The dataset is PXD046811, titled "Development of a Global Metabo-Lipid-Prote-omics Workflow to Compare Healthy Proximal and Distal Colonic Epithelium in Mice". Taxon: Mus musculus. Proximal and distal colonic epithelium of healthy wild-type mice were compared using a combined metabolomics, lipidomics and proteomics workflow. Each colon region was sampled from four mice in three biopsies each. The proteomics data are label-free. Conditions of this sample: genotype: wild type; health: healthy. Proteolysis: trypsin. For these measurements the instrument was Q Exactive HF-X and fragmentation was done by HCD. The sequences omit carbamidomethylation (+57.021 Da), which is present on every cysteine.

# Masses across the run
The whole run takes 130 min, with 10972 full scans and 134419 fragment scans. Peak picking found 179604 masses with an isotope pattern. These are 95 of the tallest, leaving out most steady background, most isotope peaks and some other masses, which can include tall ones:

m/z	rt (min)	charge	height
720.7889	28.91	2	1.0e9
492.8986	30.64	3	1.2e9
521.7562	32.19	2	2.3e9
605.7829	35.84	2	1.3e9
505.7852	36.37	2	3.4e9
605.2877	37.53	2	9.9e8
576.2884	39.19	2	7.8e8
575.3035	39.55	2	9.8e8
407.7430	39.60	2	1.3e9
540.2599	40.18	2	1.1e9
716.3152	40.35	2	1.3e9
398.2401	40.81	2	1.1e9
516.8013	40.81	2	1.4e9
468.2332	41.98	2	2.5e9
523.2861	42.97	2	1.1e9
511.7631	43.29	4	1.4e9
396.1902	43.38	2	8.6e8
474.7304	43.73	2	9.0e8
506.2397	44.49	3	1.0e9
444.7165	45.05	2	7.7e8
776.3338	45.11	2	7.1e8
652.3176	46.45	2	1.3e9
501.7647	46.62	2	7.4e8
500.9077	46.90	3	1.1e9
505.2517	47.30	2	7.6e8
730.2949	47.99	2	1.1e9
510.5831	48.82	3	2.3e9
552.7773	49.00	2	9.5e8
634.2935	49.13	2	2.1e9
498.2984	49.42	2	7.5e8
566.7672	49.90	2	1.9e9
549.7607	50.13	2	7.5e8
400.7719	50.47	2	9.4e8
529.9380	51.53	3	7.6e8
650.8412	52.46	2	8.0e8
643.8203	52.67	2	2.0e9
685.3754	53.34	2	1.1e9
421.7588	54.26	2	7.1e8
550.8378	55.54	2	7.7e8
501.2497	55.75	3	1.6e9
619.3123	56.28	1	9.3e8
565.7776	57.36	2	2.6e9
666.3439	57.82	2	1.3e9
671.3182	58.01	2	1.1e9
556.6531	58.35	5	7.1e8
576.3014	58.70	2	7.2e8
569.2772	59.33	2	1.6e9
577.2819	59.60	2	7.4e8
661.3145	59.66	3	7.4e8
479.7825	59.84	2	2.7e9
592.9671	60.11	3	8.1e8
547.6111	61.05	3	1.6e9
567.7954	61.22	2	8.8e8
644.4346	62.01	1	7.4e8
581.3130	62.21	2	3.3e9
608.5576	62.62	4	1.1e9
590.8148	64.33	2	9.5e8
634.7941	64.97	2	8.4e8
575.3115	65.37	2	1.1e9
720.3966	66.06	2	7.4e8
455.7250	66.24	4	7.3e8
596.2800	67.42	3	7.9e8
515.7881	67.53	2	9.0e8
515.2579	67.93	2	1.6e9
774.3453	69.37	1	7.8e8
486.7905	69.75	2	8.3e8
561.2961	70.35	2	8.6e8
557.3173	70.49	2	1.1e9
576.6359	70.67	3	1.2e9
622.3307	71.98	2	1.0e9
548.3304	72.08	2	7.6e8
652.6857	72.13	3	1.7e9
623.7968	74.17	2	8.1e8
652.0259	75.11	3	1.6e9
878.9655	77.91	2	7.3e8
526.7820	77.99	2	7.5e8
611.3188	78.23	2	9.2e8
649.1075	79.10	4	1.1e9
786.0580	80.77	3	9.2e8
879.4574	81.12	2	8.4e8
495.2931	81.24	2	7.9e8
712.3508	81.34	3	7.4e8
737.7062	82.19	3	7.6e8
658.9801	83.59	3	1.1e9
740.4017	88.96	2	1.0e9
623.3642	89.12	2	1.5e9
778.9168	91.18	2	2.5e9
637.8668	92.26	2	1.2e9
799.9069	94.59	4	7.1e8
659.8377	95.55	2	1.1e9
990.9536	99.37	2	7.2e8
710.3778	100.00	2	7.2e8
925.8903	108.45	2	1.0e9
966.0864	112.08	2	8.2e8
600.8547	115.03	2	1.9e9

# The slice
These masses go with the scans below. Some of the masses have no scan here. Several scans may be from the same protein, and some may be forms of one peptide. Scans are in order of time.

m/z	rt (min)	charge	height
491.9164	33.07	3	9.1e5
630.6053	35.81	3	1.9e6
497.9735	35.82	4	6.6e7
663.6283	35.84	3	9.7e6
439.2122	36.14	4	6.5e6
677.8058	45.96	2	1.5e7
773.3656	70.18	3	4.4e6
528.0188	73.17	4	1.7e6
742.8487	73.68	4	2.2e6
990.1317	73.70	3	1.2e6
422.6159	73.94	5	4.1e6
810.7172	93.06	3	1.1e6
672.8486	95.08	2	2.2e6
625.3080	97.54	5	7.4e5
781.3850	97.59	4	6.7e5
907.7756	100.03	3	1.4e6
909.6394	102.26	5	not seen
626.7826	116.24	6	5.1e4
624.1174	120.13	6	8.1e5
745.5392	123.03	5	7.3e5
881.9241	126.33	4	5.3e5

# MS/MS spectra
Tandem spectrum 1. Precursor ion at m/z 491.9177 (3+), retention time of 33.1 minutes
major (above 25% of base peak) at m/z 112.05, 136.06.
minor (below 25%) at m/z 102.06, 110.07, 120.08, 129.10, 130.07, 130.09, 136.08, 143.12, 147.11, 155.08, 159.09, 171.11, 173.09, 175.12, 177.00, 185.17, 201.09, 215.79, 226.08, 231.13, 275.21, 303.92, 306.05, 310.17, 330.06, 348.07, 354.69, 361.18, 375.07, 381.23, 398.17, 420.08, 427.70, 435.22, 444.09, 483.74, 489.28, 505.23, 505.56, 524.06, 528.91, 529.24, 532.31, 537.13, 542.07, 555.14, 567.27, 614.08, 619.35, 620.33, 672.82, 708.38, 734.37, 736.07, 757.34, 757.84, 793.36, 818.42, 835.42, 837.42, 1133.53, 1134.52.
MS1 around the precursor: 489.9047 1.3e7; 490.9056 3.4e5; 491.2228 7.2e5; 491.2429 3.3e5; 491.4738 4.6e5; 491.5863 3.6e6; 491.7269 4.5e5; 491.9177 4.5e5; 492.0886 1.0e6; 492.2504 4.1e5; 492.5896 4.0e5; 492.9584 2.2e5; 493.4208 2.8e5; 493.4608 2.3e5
Fragment assignments:
m/z 147.11: y1 +K
m/z 275.21: y2 +K
m/z 532.31: y5 +GAE
m/z 619.35: y6 +S
m/z 310.17: y6++
m/z 734.37: y7 +D
m/z 835.42: y8 +T
m/z 672.82: y11++ +HWW
m/z 427.70: b6++
m/z 129.10: y1-H2O
m/z 130.09: y1-NH3
m/z 361.18: b5-H2O++
m/z 102.06: E immonium
m/z 110.07: H immonium
m/z 159.09: W immonium
Putative peptide: KHWWTDSGAEKK via the M+1 peak (0.90)

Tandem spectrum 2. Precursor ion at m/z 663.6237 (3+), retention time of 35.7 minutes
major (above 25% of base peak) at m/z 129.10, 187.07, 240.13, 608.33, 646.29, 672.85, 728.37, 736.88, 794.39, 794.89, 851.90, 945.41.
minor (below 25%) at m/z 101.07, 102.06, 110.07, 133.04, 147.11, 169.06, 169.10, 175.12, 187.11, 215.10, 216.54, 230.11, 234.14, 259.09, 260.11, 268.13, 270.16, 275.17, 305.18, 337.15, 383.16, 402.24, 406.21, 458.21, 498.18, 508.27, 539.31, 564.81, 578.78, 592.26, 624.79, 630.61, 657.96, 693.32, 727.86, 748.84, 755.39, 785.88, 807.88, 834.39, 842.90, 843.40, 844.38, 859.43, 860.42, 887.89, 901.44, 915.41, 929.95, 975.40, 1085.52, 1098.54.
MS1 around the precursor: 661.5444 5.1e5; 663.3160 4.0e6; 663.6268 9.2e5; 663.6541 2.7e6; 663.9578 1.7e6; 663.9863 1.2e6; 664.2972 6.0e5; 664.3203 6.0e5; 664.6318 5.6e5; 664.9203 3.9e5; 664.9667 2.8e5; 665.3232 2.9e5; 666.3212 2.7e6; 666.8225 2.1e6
Fragment assignments:
m/z 175.12: y1 +R
m/z 402.24: y3 +QV
m/z 539.31: y4 +H
m/z 270.16: y4++
m/z 755.39: y6 +SE
m/z 915.41: y7 +C
m/z 458.21: y7++
m/z 1085.52: y9 +AV
m/z 624.79: y10++ +Y
m/z 693.32: y11++ +H
m/z 807.88: y13++ +TQ
m/z 887.89: y14++ +C
m/z 592.26: y14+++
m/z 945.41: y15++ +D
m/z 630.61: y15+++
m/z 215.10: b2 +VD
m/z 975.40: b8
m/z 748.84: y12-NH3++
m/z 187.11: a2
m/z 657.96: parent-NH3+++
m/z 101.07: Q immonium
m/z 102.06: E immonium
m/z 110.07: H immonium
m/z 133.04: C(cam) immonium
Putative peptide: VDCTQHYAVCSEHQVR (0.90)
Source protein: Thioredoxin domain-containing protein 5 (Txndc5, Q91W90)

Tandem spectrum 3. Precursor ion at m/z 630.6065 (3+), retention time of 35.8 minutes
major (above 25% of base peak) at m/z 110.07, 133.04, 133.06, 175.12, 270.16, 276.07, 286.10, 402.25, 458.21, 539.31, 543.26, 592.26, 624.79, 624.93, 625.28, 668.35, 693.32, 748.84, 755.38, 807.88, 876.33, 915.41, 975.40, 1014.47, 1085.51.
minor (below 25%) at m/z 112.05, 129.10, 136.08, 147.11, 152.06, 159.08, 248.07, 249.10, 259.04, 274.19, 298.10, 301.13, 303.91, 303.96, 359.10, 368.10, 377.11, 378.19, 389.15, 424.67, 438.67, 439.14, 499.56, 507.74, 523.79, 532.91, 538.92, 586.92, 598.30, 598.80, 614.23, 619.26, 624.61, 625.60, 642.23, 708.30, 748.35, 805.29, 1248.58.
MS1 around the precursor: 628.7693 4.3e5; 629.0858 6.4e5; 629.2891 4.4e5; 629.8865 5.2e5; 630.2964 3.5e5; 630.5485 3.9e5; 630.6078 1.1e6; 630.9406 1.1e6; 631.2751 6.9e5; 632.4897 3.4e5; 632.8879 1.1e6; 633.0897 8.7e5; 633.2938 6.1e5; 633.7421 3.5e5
Relative to scan 2, the neutral mass is about 99.05 Da lighter. The two peak together, so the shorter may have broken off the longer in the ion source. The peaks in common include that scan's y6, y7, y7++, y9, y10++, y11++, y13++ and y14+++.
Fragment assignments:
m/z 175.12: y1 +R
m/z 274.19: y2 +V
m/z 402.25: y3 +Q
m/z 539.31: y4 +H
m/z 270.16: y4++
m/z 668.35: y5 +E
m/z 755.38: y6 +S
m/z 378.19: y6++
m/z 915.41: y7 +C
m/z 458.21: y7++
m/z 1014.47: y8 +V
m/z 507.74: y8++
m/z 1085.51: y9 +A
m/z 543.26: y9++
m/z 1248.58: y10 +Y
m/z 624.79: y10++
m/z 693.32: y11++ +H
m/z 807.88: y13++ +TQ
m/z 538.92: y13+++
m/z 592.26: y14+++ +C
m/z 276.07: b2 +DC
m/z 377.11: b3 +T
m/z 642.23: b5 +QH
m/z 805.29: b6 +Y
m/z 876.33: b7 +A
m/z 438.67: b7++
m/z 975.40: b8 +V
m/z 748.35: y12-H2O++
m/z 748.84: y12-NH3++
m/z 359.10: b3-H2O
m/z 248.07: a2
m/z 614.23: a5
m/z 624.61: parent-H2O+++
m/z 624.93: parent-NH3+++
m/z 301.13: internal HY
m/z 110.07: H immonium
m/z 133.04: C(cam) immonium
m/z 136.08: Y immonium
Putative peptide: DCTQHYAVCSEHQVR (0.99)
Source protein: Thioredoxin domain-containing protein 5 (Txndc5, Q91W90)

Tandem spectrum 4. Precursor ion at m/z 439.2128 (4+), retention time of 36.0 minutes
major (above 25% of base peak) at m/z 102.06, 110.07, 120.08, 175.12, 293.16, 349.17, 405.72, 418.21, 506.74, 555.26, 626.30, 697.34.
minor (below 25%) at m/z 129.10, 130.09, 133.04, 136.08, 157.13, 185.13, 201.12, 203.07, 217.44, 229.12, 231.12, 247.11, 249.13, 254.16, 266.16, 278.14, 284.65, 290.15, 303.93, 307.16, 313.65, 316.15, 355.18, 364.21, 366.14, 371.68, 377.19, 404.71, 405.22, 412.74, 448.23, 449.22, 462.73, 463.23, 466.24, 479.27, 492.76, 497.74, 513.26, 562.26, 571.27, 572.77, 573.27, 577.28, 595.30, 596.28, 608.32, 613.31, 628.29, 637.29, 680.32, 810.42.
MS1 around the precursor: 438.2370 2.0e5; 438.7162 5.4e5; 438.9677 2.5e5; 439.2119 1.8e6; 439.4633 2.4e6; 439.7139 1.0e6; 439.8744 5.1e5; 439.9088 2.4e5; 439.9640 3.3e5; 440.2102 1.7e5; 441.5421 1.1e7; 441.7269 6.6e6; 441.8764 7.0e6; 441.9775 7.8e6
Fragment assignments:
m/z 175.12: y1 +R
m/z 290.15: y2 +D
m/z 418.21: y3 +Q
m/z 555.26: y4 +H
m/z 278.14: y4++
m/z 626.30: y5 +A
m/z 313.65: y5++
m/z 697.34: y6 +A
m/z 349.17: y6++
m/z 810.42: y7 +L
m/z 405.72: y7++
m/z 463.23: y8++ +D
m/z 506.74: y9++ +S
m/z 571.27: y10++ +E
m/z 680.32: y12++ +AF
m/z 266.16: b2 +KH
m/z 466.24: b4 +EA
m/z 613.31: b5 +F
m/z 307.16: b5++
m/z 371.68: b6++ +E
m/z 497.74: y9-H2O++
m/z 562.26: y10-H2O++
m/z 377.19: b3-H2O
m/z 448.23: b4-H2O
m/z 449.22: b4-NH3
m/z 595.30: b5-H2O
m/z 596.28: b5-NH3
m/z 157.13: internal LA-CO
m/z 185.13: internal LA
m/z 201.12: internal DL-CO
m/z 203.07: internal SD
m/z 229.12: internal DL
m/z 316.15: internal SDL
m/z 102.06: E immonium
m/z 110.07: H immonium
m/z 120.08: F immonium
Putative peptide: KHEAFESDLAAHQDR (0.99)
Source protein: Alpha-actinin-1 (Actn1, Q7TPR4) (or a close relative)

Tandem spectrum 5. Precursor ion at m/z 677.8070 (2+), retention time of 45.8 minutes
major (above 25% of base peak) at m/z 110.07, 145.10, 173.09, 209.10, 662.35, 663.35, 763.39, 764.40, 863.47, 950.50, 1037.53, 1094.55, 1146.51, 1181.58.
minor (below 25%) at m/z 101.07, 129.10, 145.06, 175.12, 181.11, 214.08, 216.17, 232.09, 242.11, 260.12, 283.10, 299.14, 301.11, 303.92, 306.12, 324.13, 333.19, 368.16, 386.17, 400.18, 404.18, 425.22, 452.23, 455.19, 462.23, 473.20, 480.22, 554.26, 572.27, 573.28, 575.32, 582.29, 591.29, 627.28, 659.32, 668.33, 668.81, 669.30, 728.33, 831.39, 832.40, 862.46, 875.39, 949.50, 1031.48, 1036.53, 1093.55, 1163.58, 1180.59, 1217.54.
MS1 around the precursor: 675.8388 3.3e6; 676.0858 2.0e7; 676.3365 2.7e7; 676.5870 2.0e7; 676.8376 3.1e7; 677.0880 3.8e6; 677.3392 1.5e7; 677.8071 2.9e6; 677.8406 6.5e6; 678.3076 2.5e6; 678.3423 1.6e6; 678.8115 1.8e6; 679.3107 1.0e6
Fragment assignments:
m/z 175.12: y1 +R
m/z 425.22: y3 +YS
m/z 875.39: y7
m/z 1031.48: y9 +GV
m/z 1146.51: y10 +D
m/z 1217.54: y11 +A
m/z 209.10: b2 +HA
m/z 324.13: b3 +D
m/z 480.22: b5 +GV
m/z 306.12: b3-H2O
m/z 181.11: a2
m/z 452.23: a5
m/z 669.30: parent-NH3++
m/z 110.07: H immonium
Putative peptide: HADGVFTSDYSR (0.99)
Source protein: VIP peptides (Vip, P32648)

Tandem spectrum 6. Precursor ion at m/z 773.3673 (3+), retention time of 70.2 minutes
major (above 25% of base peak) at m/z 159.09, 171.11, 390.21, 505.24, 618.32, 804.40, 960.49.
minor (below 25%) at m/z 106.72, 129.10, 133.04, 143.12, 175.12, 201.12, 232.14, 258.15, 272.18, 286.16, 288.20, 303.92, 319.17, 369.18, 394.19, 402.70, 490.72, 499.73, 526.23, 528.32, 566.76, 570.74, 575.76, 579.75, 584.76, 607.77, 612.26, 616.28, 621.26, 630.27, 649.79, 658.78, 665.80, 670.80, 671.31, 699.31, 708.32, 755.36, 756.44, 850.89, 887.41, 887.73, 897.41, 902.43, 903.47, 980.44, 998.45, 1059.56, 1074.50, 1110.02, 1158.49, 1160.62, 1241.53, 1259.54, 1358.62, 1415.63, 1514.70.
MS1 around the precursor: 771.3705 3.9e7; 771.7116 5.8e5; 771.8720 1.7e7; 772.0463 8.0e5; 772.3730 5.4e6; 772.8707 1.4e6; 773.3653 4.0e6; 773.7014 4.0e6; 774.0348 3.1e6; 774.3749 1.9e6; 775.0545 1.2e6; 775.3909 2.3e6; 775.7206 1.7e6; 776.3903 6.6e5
Fragment assignments:
m/z 175.12: y1 +R
m/z 319.17: y3 +GS
m/z 390.21: y4 +A
m/z 505.24: y5 +D
m/z 618.32: y6 +I
m/z 804.40: y7 +W
m/z 402.70: y7++
m/z 903.47: y8 +V
m/z 960.49: y9 +G
m/z 1059.56: y10 +V
m/z 1160.62: y11 +T
m/z 902.43: y17++
m/z 1074.50: y20++ +SEQ
m/z 1110.02: y21++ +A
m/z 171.11: b2 +VA
m/z 258.15: b3 +S
m/z 897.41: b9
m/z 998.45: b10 +T
m/z 499.73: b10++
m/z 1158.49: b11 +C
m/z 579.75: b11++
m/z 1259.54: b12 +T
m/z 630.27: b12++
m/z 1358.62: b13 +V
m/z 1415.63: b14 +G
m/z 708.32: b14++
m/z 1514.70: b15 +V
m/z 850.89: b16++ +W
m/z 394.19: y7-NH3++
m/z 369.18: b4-H2O
m/z 671.31: b7-H2O
m/z 980.44: b10-H2O
m/z 490.72: b10-H2O++
m/z 570.74: b11-H2O++
m/z 1241.53: b12-H2O
m/z 621.26: b12-H2O++
m/z 670.80: b13-H2O++
m/z 699.31: b14-H2O++
m/z 143.12: a2
m/z 201.12: internal TV
m/z 286.16: internal VW
m/z 133.04: C(cam) immonium
m/z 159.09: W immonium
Putative peptide: VASEQSSHATCTVGVWIDAGSR (0.99)
Source protein: Cytochrome b-c1 complex subunit 1, mitochondrial (Uqcrc1, Q9CZ13)

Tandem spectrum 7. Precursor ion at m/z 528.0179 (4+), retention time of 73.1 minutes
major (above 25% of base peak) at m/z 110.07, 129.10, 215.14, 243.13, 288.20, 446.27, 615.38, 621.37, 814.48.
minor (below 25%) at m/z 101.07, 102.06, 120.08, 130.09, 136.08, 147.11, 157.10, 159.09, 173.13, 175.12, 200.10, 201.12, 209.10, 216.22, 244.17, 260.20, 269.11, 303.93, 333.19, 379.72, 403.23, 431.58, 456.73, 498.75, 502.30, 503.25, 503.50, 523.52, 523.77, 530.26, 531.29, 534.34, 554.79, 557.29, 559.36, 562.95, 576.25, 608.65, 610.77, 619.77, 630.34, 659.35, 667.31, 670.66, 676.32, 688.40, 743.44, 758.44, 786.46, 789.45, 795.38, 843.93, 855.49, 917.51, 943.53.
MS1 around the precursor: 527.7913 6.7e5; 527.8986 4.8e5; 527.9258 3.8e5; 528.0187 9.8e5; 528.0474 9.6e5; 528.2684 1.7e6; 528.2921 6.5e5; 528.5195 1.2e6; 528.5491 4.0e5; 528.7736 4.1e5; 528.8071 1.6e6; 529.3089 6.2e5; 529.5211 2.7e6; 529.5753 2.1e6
Fragment assignments:
m/z 175.12: y1 +R
m/z 288.20: y2 +L
m/z 534.34: y4 +FV
m/z 621.37: y5 +S
m/z 758.44: y6 +H
m/z 379.72: y6++
m/z 843.93: y15++
m/z 562.95: y15+++
m/z 608.65: y16+++ +H
m/z 456.73: y16++++
m/z 670.66: y18+++ +GE
m/z 503.25: y18++++
m/z 157.10: b2 +VG
m/z 576.25: b11++
m/z 619.77: b12++ +S
m/z 676.32: b13++ +L
m/z 610.77: b12-H2O++
m/z 667.31: b13-H2O++
m/z 129.10: a2
m/z 523.52: parent-H2O++++
m/z 523.77: parent-NH3++++
m/z 102.06: E immonium
m/z 110.07: H immonium
m/z 120.08: F immonium
m/z 503.50: y18++++ isotope
Putative peptide: VGEHN[+0.9840]GGRDLDSLHSFVLR (0.90)
Source protein: Thioredoxin domain-containing protein 5 (Txndc5, Q91W90)

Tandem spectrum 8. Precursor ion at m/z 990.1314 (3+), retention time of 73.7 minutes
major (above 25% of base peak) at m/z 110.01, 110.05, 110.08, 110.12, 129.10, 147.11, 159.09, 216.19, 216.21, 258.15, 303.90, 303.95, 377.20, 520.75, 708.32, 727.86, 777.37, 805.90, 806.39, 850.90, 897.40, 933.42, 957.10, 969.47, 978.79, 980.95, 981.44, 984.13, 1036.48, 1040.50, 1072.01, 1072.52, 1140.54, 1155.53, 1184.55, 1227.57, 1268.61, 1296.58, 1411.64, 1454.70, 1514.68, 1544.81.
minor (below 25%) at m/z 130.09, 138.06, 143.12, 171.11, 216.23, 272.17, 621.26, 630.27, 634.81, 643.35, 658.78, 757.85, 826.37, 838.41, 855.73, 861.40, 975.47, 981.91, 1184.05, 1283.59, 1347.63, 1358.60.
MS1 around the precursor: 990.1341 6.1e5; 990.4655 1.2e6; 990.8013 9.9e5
Relative to scan 6, the neutral mass is about 650.29 Da heavier. Shared peaks include that scan's b2, b3, b9, b12++, b13, b14++, b15 and b16++. Shifted by that mass: that scan's y3 to 969.47 (y8 here), y4 to 1040.50 (y9 here), y5 to 1155.53 (y10 here), y6 to 1268.61 (y11 here), y7 to 1454.70 (y12 here).
Fragment assignments:
m/z 147.11: y1 +K
m/z 377.20: y3 +TE
m/z 969.47: y8
m/z 1040.50: y9 +A
m/z 520.75: y9++
m/z 1155.53: y10 +D
m/z 1268.61: y11 +I
m/z 634.81: y11++
m/z 1454.70: y12 +W
m/z 727.86: y12++
m/z 777.37: y13++ +V
m/z 805.90: y14++ +G
m/z 1036.48: y18++
m/z 1072.01: y19++ +A
m/z 1140.54: y20++ +H
m/z 1184.05: y21++ +S
m/z 1227.57: y22++ +S
m/z 957.10: y26+++
m/z 171.11: b2 +VA
m/z 258.15: b3 +S
m/z 826.37: b8
m/z 897.40: b9 +A
m/z 630.27: b12++ +TCT
m/z 1358.60: b13 +V
m/z 708.32: b14++ +G
m/z 1514.68: b15 +V
m/z 757.85: b15++
m/z 850.90: b16++ +W
m/z 1296.58: b24++
m/z 1411.64: b26++ +TE
m/z 129.10: y1-H2O
m/z 130.09: y1-NH3
m/z 1347.63: y24-NH3++
m/z 981.44: b10-NH3
m/z 621.26: b12-H2O++
m/z 143.12: a2
m/z 984.13: parent-H2O+++
m/z 159.09: W immonium
m/z 1072.52: y19++ isotope
m/z 1184.55: y21++ isotope
Putative peptide: VASEQSSHATCTVGVWIDAGSRYETEK (0.99)
Source protein: Cytochrome b-c1 complex subunit 1, mitochondrial (Uqcrc1, Q9CZ13)

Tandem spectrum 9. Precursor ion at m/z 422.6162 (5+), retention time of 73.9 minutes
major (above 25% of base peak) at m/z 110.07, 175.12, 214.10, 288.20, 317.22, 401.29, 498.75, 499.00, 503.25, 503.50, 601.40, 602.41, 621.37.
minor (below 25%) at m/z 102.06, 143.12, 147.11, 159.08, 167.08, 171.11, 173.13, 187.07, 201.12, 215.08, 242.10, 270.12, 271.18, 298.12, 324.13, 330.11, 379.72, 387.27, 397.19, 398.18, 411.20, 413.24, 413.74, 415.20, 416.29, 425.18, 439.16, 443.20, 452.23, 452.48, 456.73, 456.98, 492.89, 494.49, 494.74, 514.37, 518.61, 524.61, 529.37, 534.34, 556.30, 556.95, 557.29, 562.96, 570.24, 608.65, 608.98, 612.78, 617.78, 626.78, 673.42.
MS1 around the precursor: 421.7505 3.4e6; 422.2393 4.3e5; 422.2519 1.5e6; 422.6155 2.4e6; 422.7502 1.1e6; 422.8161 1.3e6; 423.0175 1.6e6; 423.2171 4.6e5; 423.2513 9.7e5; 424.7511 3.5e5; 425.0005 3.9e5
The same neutral mass as scan 7, at another charge. Shared peaks include that scan's y1, y2, y4, y5, y6++, y15+++ and y16+++.
Fragment assignments:
m/z 175.12: y1 +R
m/z 288.20: y2 +L
m/z 387.27: y3 +V
m/z 534.34: y4 +F
m/z 621.37: y5 +S
m/z 379.72: y6++ +H
m/z 524.61: y14+++
m/z 562.96: y15+++ +N[+0.9840]
m/z 608.65: y16+++ +H
m/z 271.18: y2-NH3
m/z 324.13: internal GEH
m/z 439.16: internal GEHN[+0.9840]
m/z 102.06: E immonium
m/z 110.07: H immonium
m/z 608.98: y16+++ isotope
Putative peptide: VGEHN[+0.9840]GGRDLDSLHSFVLR (0.80)
Source protein: Thioredoxin domain-containing protein 5 (Txndc5, Q91W90), if the peptide is right

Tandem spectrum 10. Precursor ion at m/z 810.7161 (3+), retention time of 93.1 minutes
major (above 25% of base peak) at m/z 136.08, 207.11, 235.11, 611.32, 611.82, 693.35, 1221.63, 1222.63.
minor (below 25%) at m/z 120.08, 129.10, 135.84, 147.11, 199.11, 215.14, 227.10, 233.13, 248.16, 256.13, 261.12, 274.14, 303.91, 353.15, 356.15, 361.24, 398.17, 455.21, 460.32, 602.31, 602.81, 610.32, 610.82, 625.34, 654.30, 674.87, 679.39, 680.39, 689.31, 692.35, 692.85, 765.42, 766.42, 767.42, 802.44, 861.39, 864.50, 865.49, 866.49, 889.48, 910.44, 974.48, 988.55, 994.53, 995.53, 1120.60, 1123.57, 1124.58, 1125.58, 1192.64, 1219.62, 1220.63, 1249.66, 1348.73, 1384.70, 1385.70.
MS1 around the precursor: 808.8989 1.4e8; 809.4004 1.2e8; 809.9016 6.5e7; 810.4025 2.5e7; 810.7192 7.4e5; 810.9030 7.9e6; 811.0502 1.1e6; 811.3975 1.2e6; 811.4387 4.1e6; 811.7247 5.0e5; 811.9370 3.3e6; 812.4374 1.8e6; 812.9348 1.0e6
Fragment assignments:
m/z 910.44: y8
m/z 654.30: y11++ +PWN
m/z 455.21: b4
m/z 689.31: b6 +YA
m/z 215.14: a2
m/z 120.08: F immonium
m/z 136.08: Y immonium
Putative peptide: IEDPYAISFSPWNPSVHDEAR (0.60)
Source protein: AKT-interacting protein (Aktip, Q64362), if the peptide is right
Probably mixed in: SSVVGGFVSHYLLEK (2+, m/z 811.44): y1 147.11, b3 274.14, y7 889.48, y8 988.55, y10 1192.64, y11 1249.66, y12 1348.73

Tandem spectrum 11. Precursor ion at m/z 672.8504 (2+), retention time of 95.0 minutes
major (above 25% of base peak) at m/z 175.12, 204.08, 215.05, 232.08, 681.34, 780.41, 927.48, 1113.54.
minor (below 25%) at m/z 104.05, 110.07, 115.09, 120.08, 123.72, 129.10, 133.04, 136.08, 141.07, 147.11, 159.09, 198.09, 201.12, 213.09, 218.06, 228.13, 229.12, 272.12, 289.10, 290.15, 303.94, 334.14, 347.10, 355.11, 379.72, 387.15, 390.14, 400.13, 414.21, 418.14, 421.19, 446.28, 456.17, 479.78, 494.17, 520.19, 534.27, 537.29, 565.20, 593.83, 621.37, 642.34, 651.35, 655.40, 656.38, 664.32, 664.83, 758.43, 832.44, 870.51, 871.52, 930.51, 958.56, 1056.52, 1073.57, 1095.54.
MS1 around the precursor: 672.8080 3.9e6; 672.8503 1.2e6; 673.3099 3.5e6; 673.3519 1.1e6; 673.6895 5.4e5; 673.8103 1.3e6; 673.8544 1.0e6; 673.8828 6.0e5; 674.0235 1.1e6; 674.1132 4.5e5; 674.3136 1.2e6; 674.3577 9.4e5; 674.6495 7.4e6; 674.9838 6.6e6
Relative to scan 7, the neutral mass is about 764.36 Da lighter. The peaks in common include scan 7's y1, y5, y6 and y6++.
Fragment assignments:
m/z 175.12: y1 +R
m/z 621.37: y5
m/z 758.43: y6 +H
m/z 379.72: y6++
m/z 871.52: y7 +L
m/z 958.56: y8 +S
m/z 479.78: y8++
m/z 1073.57: y9 +D
m/z 537.29: y9++
m/z 593.83: y10++ +L
m/z 272.12: b2 +[+43.0058]-DL
m/z 387.15: b3 +D
m/z 456.17: b4-H2O
m/z 110.07: H immonium
m/z 120.08: F immonium
Putative peptide: [+43.0058]-DLDSLHSFVLR (0.75)
Source protein: Thioredoxin domain-containing protein 5 (Txndc5, Q91W90), if the peptide is right

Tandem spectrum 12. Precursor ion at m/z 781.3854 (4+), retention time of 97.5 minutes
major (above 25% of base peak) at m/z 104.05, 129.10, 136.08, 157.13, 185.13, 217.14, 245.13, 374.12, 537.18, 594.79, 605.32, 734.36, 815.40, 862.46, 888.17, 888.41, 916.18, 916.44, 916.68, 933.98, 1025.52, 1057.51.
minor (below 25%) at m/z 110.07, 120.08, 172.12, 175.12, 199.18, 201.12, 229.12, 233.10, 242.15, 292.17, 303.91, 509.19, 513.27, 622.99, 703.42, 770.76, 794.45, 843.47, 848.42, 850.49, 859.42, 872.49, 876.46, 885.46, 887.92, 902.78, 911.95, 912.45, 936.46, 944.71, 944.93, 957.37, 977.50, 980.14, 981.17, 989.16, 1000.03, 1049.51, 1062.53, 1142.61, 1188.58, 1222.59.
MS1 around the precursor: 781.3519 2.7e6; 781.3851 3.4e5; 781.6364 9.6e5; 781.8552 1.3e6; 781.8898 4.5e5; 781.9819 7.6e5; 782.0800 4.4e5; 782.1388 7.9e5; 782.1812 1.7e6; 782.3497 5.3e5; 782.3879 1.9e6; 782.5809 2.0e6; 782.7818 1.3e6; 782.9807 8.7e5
Fragment assignments:
m/z 1062.53: y9
m/z 876.46: y16++
m/z 1222.59: y22++
m/z 815.40: y22+++
m/z 848.42: y23+++ +V
m/z 902.78: y24+++ +Y
m/z 936.46: y25+++ +T
m/z 980.14: y26+++ +M
m/z 185.13: b2 +AI
m/z 129.10: y1-H2O
m/z 157.13: a2
m/z 104.05: M immonium
m/z 110.07: H immonium
m/z 120.08: F immonium
m/z 136.08: Y immonium
Putative peptide: AIMTYVSSFYHAFSGAQKAETAANRICK (0.90)
Source protein: Alpha-actinin-1 (Actn1, Q7TPR4) (or a close relative)

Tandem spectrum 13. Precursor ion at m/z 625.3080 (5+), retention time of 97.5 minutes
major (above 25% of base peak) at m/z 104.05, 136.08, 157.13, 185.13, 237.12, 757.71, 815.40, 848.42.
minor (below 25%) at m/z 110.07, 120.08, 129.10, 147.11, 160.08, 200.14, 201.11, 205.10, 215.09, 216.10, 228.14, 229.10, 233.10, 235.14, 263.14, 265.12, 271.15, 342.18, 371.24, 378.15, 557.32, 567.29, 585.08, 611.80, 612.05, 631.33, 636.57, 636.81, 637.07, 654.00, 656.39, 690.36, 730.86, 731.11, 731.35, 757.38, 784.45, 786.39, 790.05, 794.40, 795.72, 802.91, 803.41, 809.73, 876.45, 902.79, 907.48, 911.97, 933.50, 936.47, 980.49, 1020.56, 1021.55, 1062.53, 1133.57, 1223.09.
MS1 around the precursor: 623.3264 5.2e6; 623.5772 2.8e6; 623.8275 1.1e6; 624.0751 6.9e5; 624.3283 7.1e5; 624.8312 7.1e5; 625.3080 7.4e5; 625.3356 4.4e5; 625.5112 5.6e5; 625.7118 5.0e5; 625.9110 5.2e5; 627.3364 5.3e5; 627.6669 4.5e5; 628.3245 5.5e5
Same neutral mass as scan 12, at another charge and at about the same time. The peaks in common include scan 12's b2, y9, y16++, y22+++, y23+++, y24+++ and y25+++.
Fragment assignments:
m/z 147.11: y1 +K
m/z 933.50: y8
m/z 1062.53: y9 +E
m/z 1133.57: y10 +A
m/z 567.29: y10++
m/z 802.91: y15++
m/z 876.45: y16++ +F
m/z 911.97: y17++ +A
m/z 980.49: y18++ +H
m/z 654.00: y18+++
m/z 757.38: y20+++ +FY
m/z 786.39: y21+++ +S
m/z 815.40: y22+++ +S
m/z 848.42: y23+++ +V
m/z 902.79: y24+++ +Y
m/z 936.47: y25+++ +T
m/z 185.13: b2 +AI
m/z 129.10: y1-H2O
m/z 794.40: y15-NH3++
m/z 157.13: a2
m/z 200.14: internal KA
m/z 205.10: internal MT-CO
m/z 215.09: internal MT-H2O
m/z 233.10: internal MT
m/z 235.14: internal YV-CO
m/z 237.12: internal TY-CO
m/z 263.14: internal YV
m/z 265.12: internal TY
m/z 104.05: M immonium
m/z 110.07: H immonium
m/z 120.08: F immonium
m/z 136.08: Y immonium
m/z 803.41: y15++ isotope
Putative peptide: AIMTYVSSFYHAFSGAQKAETAANRICK (0.99)
Source protein: Alpha-actinin-1 (Actn1, Q7TPR4) (or a close relative)

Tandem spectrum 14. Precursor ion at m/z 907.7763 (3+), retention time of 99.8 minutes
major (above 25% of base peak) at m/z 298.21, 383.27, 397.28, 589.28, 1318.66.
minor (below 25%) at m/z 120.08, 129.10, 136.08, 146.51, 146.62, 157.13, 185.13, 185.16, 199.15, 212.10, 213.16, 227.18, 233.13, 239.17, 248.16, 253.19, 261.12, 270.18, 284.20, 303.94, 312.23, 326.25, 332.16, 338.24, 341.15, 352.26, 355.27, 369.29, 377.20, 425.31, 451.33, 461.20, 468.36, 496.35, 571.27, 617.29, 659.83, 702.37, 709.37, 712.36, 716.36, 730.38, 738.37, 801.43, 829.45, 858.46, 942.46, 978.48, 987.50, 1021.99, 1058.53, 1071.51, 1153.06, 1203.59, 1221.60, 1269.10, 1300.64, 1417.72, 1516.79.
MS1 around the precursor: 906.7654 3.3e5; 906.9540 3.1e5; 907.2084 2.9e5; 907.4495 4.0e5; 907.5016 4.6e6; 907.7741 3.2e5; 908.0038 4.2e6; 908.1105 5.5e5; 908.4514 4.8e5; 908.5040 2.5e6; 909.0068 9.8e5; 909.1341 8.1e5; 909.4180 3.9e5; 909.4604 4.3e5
Fragment assignments:
m/z 978.48: y18++
m/z 1021.99: y19++ +S
m/z 1153.06: y21++ +YV
m/z 1269.10: y23++ +MT
m/z 185.13: b2 +AI
m/z 157.13: a2
m/z 120.08: F immonium
m/z 136.08: Y immonium
Putative peptide: AIMTYVSSFYHAFSGAQKAETAANR (0.90)
Source protein: Alpha-actinin-1 (Actn1, Q7TPR4) (or a close relative)
Probably mixed in: ALIVVPYAEGVIPDETK (2+, m/z 907.50): y2 248.16, b3 298.21, y3 377.20, b4 397.28, b5 496.35, y5 589.28, y6 702.37, y7 801.43, y8 858.46, y9 987.50, y10 1058.53, y11 1221.60, y12 1318.66, y13 1417.72, y14 1516.79

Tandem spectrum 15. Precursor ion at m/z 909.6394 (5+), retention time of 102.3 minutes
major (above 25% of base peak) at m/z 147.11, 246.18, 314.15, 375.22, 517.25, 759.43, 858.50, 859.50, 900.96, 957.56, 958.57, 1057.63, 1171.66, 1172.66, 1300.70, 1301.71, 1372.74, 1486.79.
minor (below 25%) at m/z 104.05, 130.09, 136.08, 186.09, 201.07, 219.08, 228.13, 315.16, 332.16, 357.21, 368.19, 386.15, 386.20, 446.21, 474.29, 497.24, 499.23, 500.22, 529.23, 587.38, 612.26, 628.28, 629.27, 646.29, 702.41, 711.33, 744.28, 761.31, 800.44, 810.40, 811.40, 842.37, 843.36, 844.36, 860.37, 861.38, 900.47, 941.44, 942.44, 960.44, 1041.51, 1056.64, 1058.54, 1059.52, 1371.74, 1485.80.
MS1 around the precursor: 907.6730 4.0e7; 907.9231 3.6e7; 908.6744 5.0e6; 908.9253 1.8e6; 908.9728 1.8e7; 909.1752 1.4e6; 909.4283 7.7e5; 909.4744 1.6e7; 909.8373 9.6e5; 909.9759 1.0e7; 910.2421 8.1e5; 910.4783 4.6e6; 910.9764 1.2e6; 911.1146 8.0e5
Fragment assignments: nothing assigned
Putative peptide: none found

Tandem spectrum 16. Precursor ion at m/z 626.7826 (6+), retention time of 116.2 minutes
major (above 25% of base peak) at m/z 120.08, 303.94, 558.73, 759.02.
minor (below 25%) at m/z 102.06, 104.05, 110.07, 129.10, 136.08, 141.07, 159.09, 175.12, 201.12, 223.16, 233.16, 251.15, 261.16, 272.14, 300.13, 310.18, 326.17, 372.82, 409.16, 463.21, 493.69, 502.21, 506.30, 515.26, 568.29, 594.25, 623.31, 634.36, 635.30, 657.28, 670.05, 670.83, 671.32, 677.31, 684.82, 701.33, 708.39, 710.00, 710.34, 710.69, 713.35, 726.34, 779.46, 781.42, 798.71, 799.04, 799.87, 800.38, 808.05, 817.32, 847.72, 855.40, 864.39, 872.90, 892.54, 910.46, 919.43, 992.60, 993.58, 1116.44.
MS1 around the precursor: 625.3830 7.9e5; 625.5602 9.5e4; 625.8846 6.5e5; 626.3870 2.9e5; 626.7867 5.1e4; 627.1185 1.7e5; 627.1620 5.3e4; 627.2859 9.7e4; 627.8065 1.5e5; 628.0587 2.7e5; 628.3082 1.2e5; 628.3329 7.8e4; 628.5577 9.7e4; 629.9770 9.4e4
Fragment assignments:
m/z 175.12: y1 +R
m/z 463.21: y3 +CQ
m/z 657.28: y5 +GH
m/z 817.32: y6 +C
m/z 409.16: y6++
m/z 1116.44: y8 +PW[+15.9949]
m/z 558.73: y8++
m/z 372.82: y8+++
m/z 594.25: y9++ +A
m/z 251.15: b2 +HL
m/z 515.26: b4 +YT
m/z 701.33: b6 +AD
m/z 872.90: b16++
m/z 710.00: b19+++ +HFV
m/z 759.02: b20+++ +M[+15.9949]
m/z 808.05: b21+++ +F
m/z 568.29: b5-H2O
m/z 864.39: b16-NH3++
m/z 223.16: a2
m/z 272.14: internal PW[+15.9949]-CO
m/z 300.13: internal PW[+15.9949]
m/z 104.05: M immonium
m/z 110.07: H immonium
m/z 120.08: F immonium
m/z 136.08: Y immonium
m/z 159.09: W immonium
m/z 710.34: b19+++ isotope
Putative peptide: HLYTADMFTHGIQSAAHFVM[+15.9949]FFAPW[+15.9949]CGHCQR (0.45); HLYTADMFTHGIQSAAHFVM[+15.9949]FFAP[+15.9949]WCGHCQR (0.15); HLYTADM[+15.9949]FTHGIQSAAHFVMFFAPW[+15.9949]CGHCQR (0.10); HLYTADM[+15.9949]FTHGIQSAAHFVM[+15.9949]FFAPWCGHCQR (0.10)
These differ only in where the modification sits.
Source protein: Thioredoxin domain-containing protein 5 (Txndc5, Q91W90)

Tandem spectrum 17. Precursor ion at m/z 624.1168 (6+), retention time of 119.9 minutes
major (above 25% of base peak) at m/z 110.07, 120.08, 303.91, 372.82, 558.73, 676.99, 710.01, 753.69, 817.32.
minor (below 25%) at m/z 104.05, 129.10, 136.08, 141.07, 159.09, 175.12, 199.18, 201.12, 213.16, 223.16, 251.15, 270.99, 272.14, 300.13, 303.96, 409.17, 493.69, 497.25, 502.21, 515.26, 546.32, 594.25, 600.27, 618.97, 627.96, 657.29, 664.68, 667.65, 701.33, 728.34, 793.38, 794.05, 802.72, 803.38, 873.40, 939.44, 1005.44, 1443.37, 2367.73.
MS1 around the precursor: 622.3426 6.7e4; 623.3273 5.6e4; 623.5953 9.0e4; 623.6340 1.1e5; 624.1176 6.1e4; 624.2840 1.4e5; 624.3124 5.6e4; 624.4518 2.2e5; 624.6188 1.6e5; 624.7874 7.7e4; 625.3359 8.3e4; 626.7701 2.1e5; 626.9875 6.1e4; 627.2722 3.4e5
Fragment assignments:
m/z 175.12: y1 +R
m/z 600.27: y4 +HCQ
m/z 657.29: y5 +G
m/z 817.32: y6 +C
m/z 409.17: y6++
m/z 502.21: y7++ +W
m/z 251.15: b2 +HL
m/z 515.26: b4 +YT
m/z 701.33: b6 +AD
m/z 627.96: b17+++
m/z 676.99: b18+++ +F
m/z 710.01: b19+++ +V
m/z 493.69: y7-NH3++
m/z 497.25: b4-H2O
m/z 223.16: a2
m/z 104.05: M immonium
m/z 110.07: H immonium
m/z 120.08: F immonium
m/z 136.08: Y immonium
m/z 159.09: W immonium
Putative peptide: HLYTADMFTHGIQSAAHFVM[+15.9949]FFAPWCGHCQR (0.45); HLYTADM[+15.9949]FTHGIQSAAHFVMFFAPWCGHCQR (0.25); HLYTADMFTHGIQSAAHFVMFFAPW[+15.9949]CGHCQR (0.10)
These differ only in where the modification sits.
Source protein: Thioredoxin domain-containing protein 5 (Txndc5, Q91W90)

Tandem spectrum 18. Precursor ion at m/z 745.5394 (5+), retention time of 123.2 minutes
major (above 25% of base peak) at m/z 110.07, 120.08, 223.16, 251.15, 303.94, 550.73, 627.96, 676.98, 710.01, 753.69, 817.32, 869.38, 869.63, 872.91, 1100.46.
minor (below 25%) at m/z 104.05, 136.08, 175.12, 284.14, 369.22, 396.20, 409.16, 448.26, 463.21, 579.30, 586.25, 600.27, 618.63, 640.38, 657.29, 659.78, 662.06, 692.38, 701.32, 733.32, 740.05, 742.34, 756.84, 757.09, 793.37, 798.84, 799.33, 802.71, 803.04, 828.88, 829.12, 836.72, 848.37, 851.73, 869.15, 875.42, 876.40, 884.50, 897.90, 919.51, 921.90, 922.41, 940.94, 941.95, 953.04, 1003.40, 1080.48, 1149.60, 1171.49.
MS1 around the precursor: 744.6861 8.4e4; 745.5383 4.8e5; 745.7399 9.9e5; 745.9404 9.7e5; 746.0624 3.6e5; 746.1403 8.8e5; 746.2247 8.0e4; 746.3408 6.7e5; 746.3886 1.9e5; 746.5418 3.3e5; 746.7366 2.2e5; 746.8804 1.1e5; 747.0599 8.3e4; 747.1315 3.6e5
Fragment assignments:
m/z 175.12: y1 +R
m/z 463.21: y3 +CQ
m/z 600.27: y4 +H
m/z 657.29: y5 +G
m/z 817.32: y6 +C
m/z 409.16: y6++
m/z 1003.40: y7 +W
m/z 1100.46: y8 +P
m/z 550.73: y8++
m/z 1171.49: y9 +A
m/z 586.25: y9++
m/z 659.78: y10++ +F
m/z 733.32: y11++ +F
m/z 798.84: y12++ +M
m/z 848.37: y13++ +V
m/z 921.90: y14++ +F
m/z 251.15: b2 +HL
m/z 701.32: b6
m/z 1080.48: b9 +MFT
m/z 872.91: b16++
m/z 627.96: b17+++ +H
m/z 676.98: b18+++ +F
m/z 710.01: b19+++ +V
m/z 753.69: b20+++ +M
m/z 802.71: b21+++ +F
m/z 851.73: b22+++ +F
m/z 875.42: b23+++ +A
m/z 396.20: b3-H2O
m/z 828.88: b15-NH3++
m/z 223.16: a2
m/z 284.14: internal PW
m/z 104.05: M immonium
m/z 110.07: H immonium
m/z 120.08: F immonium
m/z 136.08: Y immonium
m/z 922.41: y14++ isotope
Putative peptide: HLYTADMFTHGIQSAAHFVMFFAPWCGHCQR (0.99)
Source protein: Thioredoxin domain-containing protein 5 (Txndc5, Q91W90)

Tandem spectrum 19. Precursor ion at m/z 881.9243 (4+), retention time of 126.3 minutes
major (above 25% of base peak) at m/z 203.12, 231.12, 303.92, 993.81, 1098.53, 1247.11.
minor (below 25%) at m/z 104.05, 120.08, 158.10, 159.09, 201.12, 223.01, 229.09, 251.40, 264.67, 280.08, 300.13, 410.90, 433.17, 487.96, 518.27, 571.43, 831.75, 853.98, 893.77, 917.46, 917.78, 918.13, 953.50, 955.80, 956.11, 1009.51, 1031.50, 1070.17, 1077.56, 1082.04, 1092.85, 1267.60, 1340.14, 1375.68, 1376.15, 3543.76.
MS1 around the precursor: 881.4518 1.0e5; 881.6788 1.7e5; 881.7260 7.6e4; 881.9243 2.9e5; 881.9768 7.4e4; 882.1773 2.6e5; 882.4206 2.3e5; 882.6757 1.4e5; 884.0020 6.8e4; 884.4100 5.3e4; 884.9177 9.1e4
Fragment assignments:
m/z 953.50: y15++
m/z 1082.04: y17++ +EQ
m/z 1247.11: y20++ +GCL
m/z 831.75: y20+++
m/z 1340.14: y21++ +W
m/z 893.77: y21+++
m/z 1375.68: y22++ +A
m/z 917.46: y22+++
m/z 1098.53: y27+++
m/z 231.12: b2 +MV
m/z 433.17: b4 +SD
m/z 203.12: a2
m/z 229.09: internal NN
m/z 300.13: internal NNA
m/z 104.05: M immonium
m/z 159.09: W immonium
Putative peptide: MVSDINNAWGCLEQAEKGYEEWLLNEIRR via the M+1 peak (0.70); MVSDIN[+0.9840]NAWGCLEQAEKGYEEWLLNEIRR (0.10); MVSDINN[+0.9840]AWGCLEQAEKGYEEWLLNEIRR (0.10)
Deamidation and a 13C precursor both add about 1 Da.
Source protein: Alpha-actinin-1 (Actn1, Q7TPR4)

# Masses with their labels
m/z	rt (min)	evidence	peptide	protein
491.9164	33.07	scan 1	KHWWTDSGAEKK via the M+1 peak	-
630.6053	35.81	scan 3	DCTQHYAVCSEHQVR	Txndc5
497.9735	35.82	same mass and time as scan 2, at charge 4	VDCTQHYAVCSEHQVR	Txndc5
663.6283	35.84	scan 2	VDCTQHYAVCSEHQVR	Txndc5
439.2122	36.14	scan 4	KHEAFESDLAAHQDR	Actn1 (or a close relative)
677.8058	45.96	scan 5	HADGVFTSDYSR	Vip
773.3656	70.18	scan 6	VASEQSSHATCTVGVWIDAGSR	Uqcrc1
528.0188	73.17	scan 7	VGEHN[+0.9840]GGRDLDSLHSFVLR	Txndc5
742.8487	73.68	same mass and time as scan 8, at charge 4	VASEQSSHATCTVGVWIDAGSRYETEK	Uqcrc1
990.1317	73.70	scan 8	VASEQSSHATCTVGVWIDAGSRYETEK	Uqcrc1
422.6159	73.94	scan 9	VGEHN[+0.9840]GGRDLDSLHSFVLR (uncertain)	Txndc5, if the peptide is right
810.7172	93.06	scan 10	IEDPYAISFSPWNPSVHDEAR (uncertain)	Aktip, if the peptide is right
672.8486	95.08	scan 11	[+43.0058]-DLDSLHSFVLR (uncertain)	Txndc5, if the peptide is right
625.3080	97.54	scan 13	AIMTYVSSFYHAFSGAQKAETAANRICK	Actn1 (or a close relative)
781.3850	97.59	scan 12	AIMTYVSSFYHAFSGAQKAETAANRICK	Actn1 (or a close relative)
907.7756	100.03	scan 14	AIMTYVSSFYHAFSGAQKAETAANR	Actn1 (or a close relative)
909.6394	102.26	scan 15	no label	-
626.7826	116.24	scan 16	HLYTADMFTHGIQSAAHFVM[+15.9949]FFAPW[+15.9949]CGHCQR (site uncertain)	Txndc5
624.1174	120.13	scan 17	HLYTADMFTHGIQSAAHFVM[+15.9949]FFAPWCGHCQR (site uncertain)	Txndc5
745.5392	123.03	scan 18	HLYTADMFTHGIQSAAHFVMFFAPWCGHCQR	Txndc5
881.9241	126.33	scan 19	MVSDINNAWGCLEQAEKGYEEWLLNEIRR via the M+1 peak (uncertain)	Actn1

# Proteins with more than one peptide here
- Scans 2, 3, 7, 16, 17 and 18: 4 peptides of Thioredoxin domain-containing protein 5 (Txndc5, Q91W90). These scans cover residues 50-80, 231-246 and 393-411 of its 417 residues. Scans 9 and 11 may belong here too.
- Scans 4, 12, 13, 14 and 19: 4 peptides of Alpha-actinin-1 (Actn1, Q7TPR4). These scans cover residues 237-264, 360-388 and 436-450 of its 892 residues. 3 of the peptides could also come from a close relative.
- Scans 6 and 8: 2 peptides of Cytochrome b-c1 complex subunit 1, mitochondrial (Uqcrc1, Q9CZ13). These scans cover residues 59-85 of its 480 residues.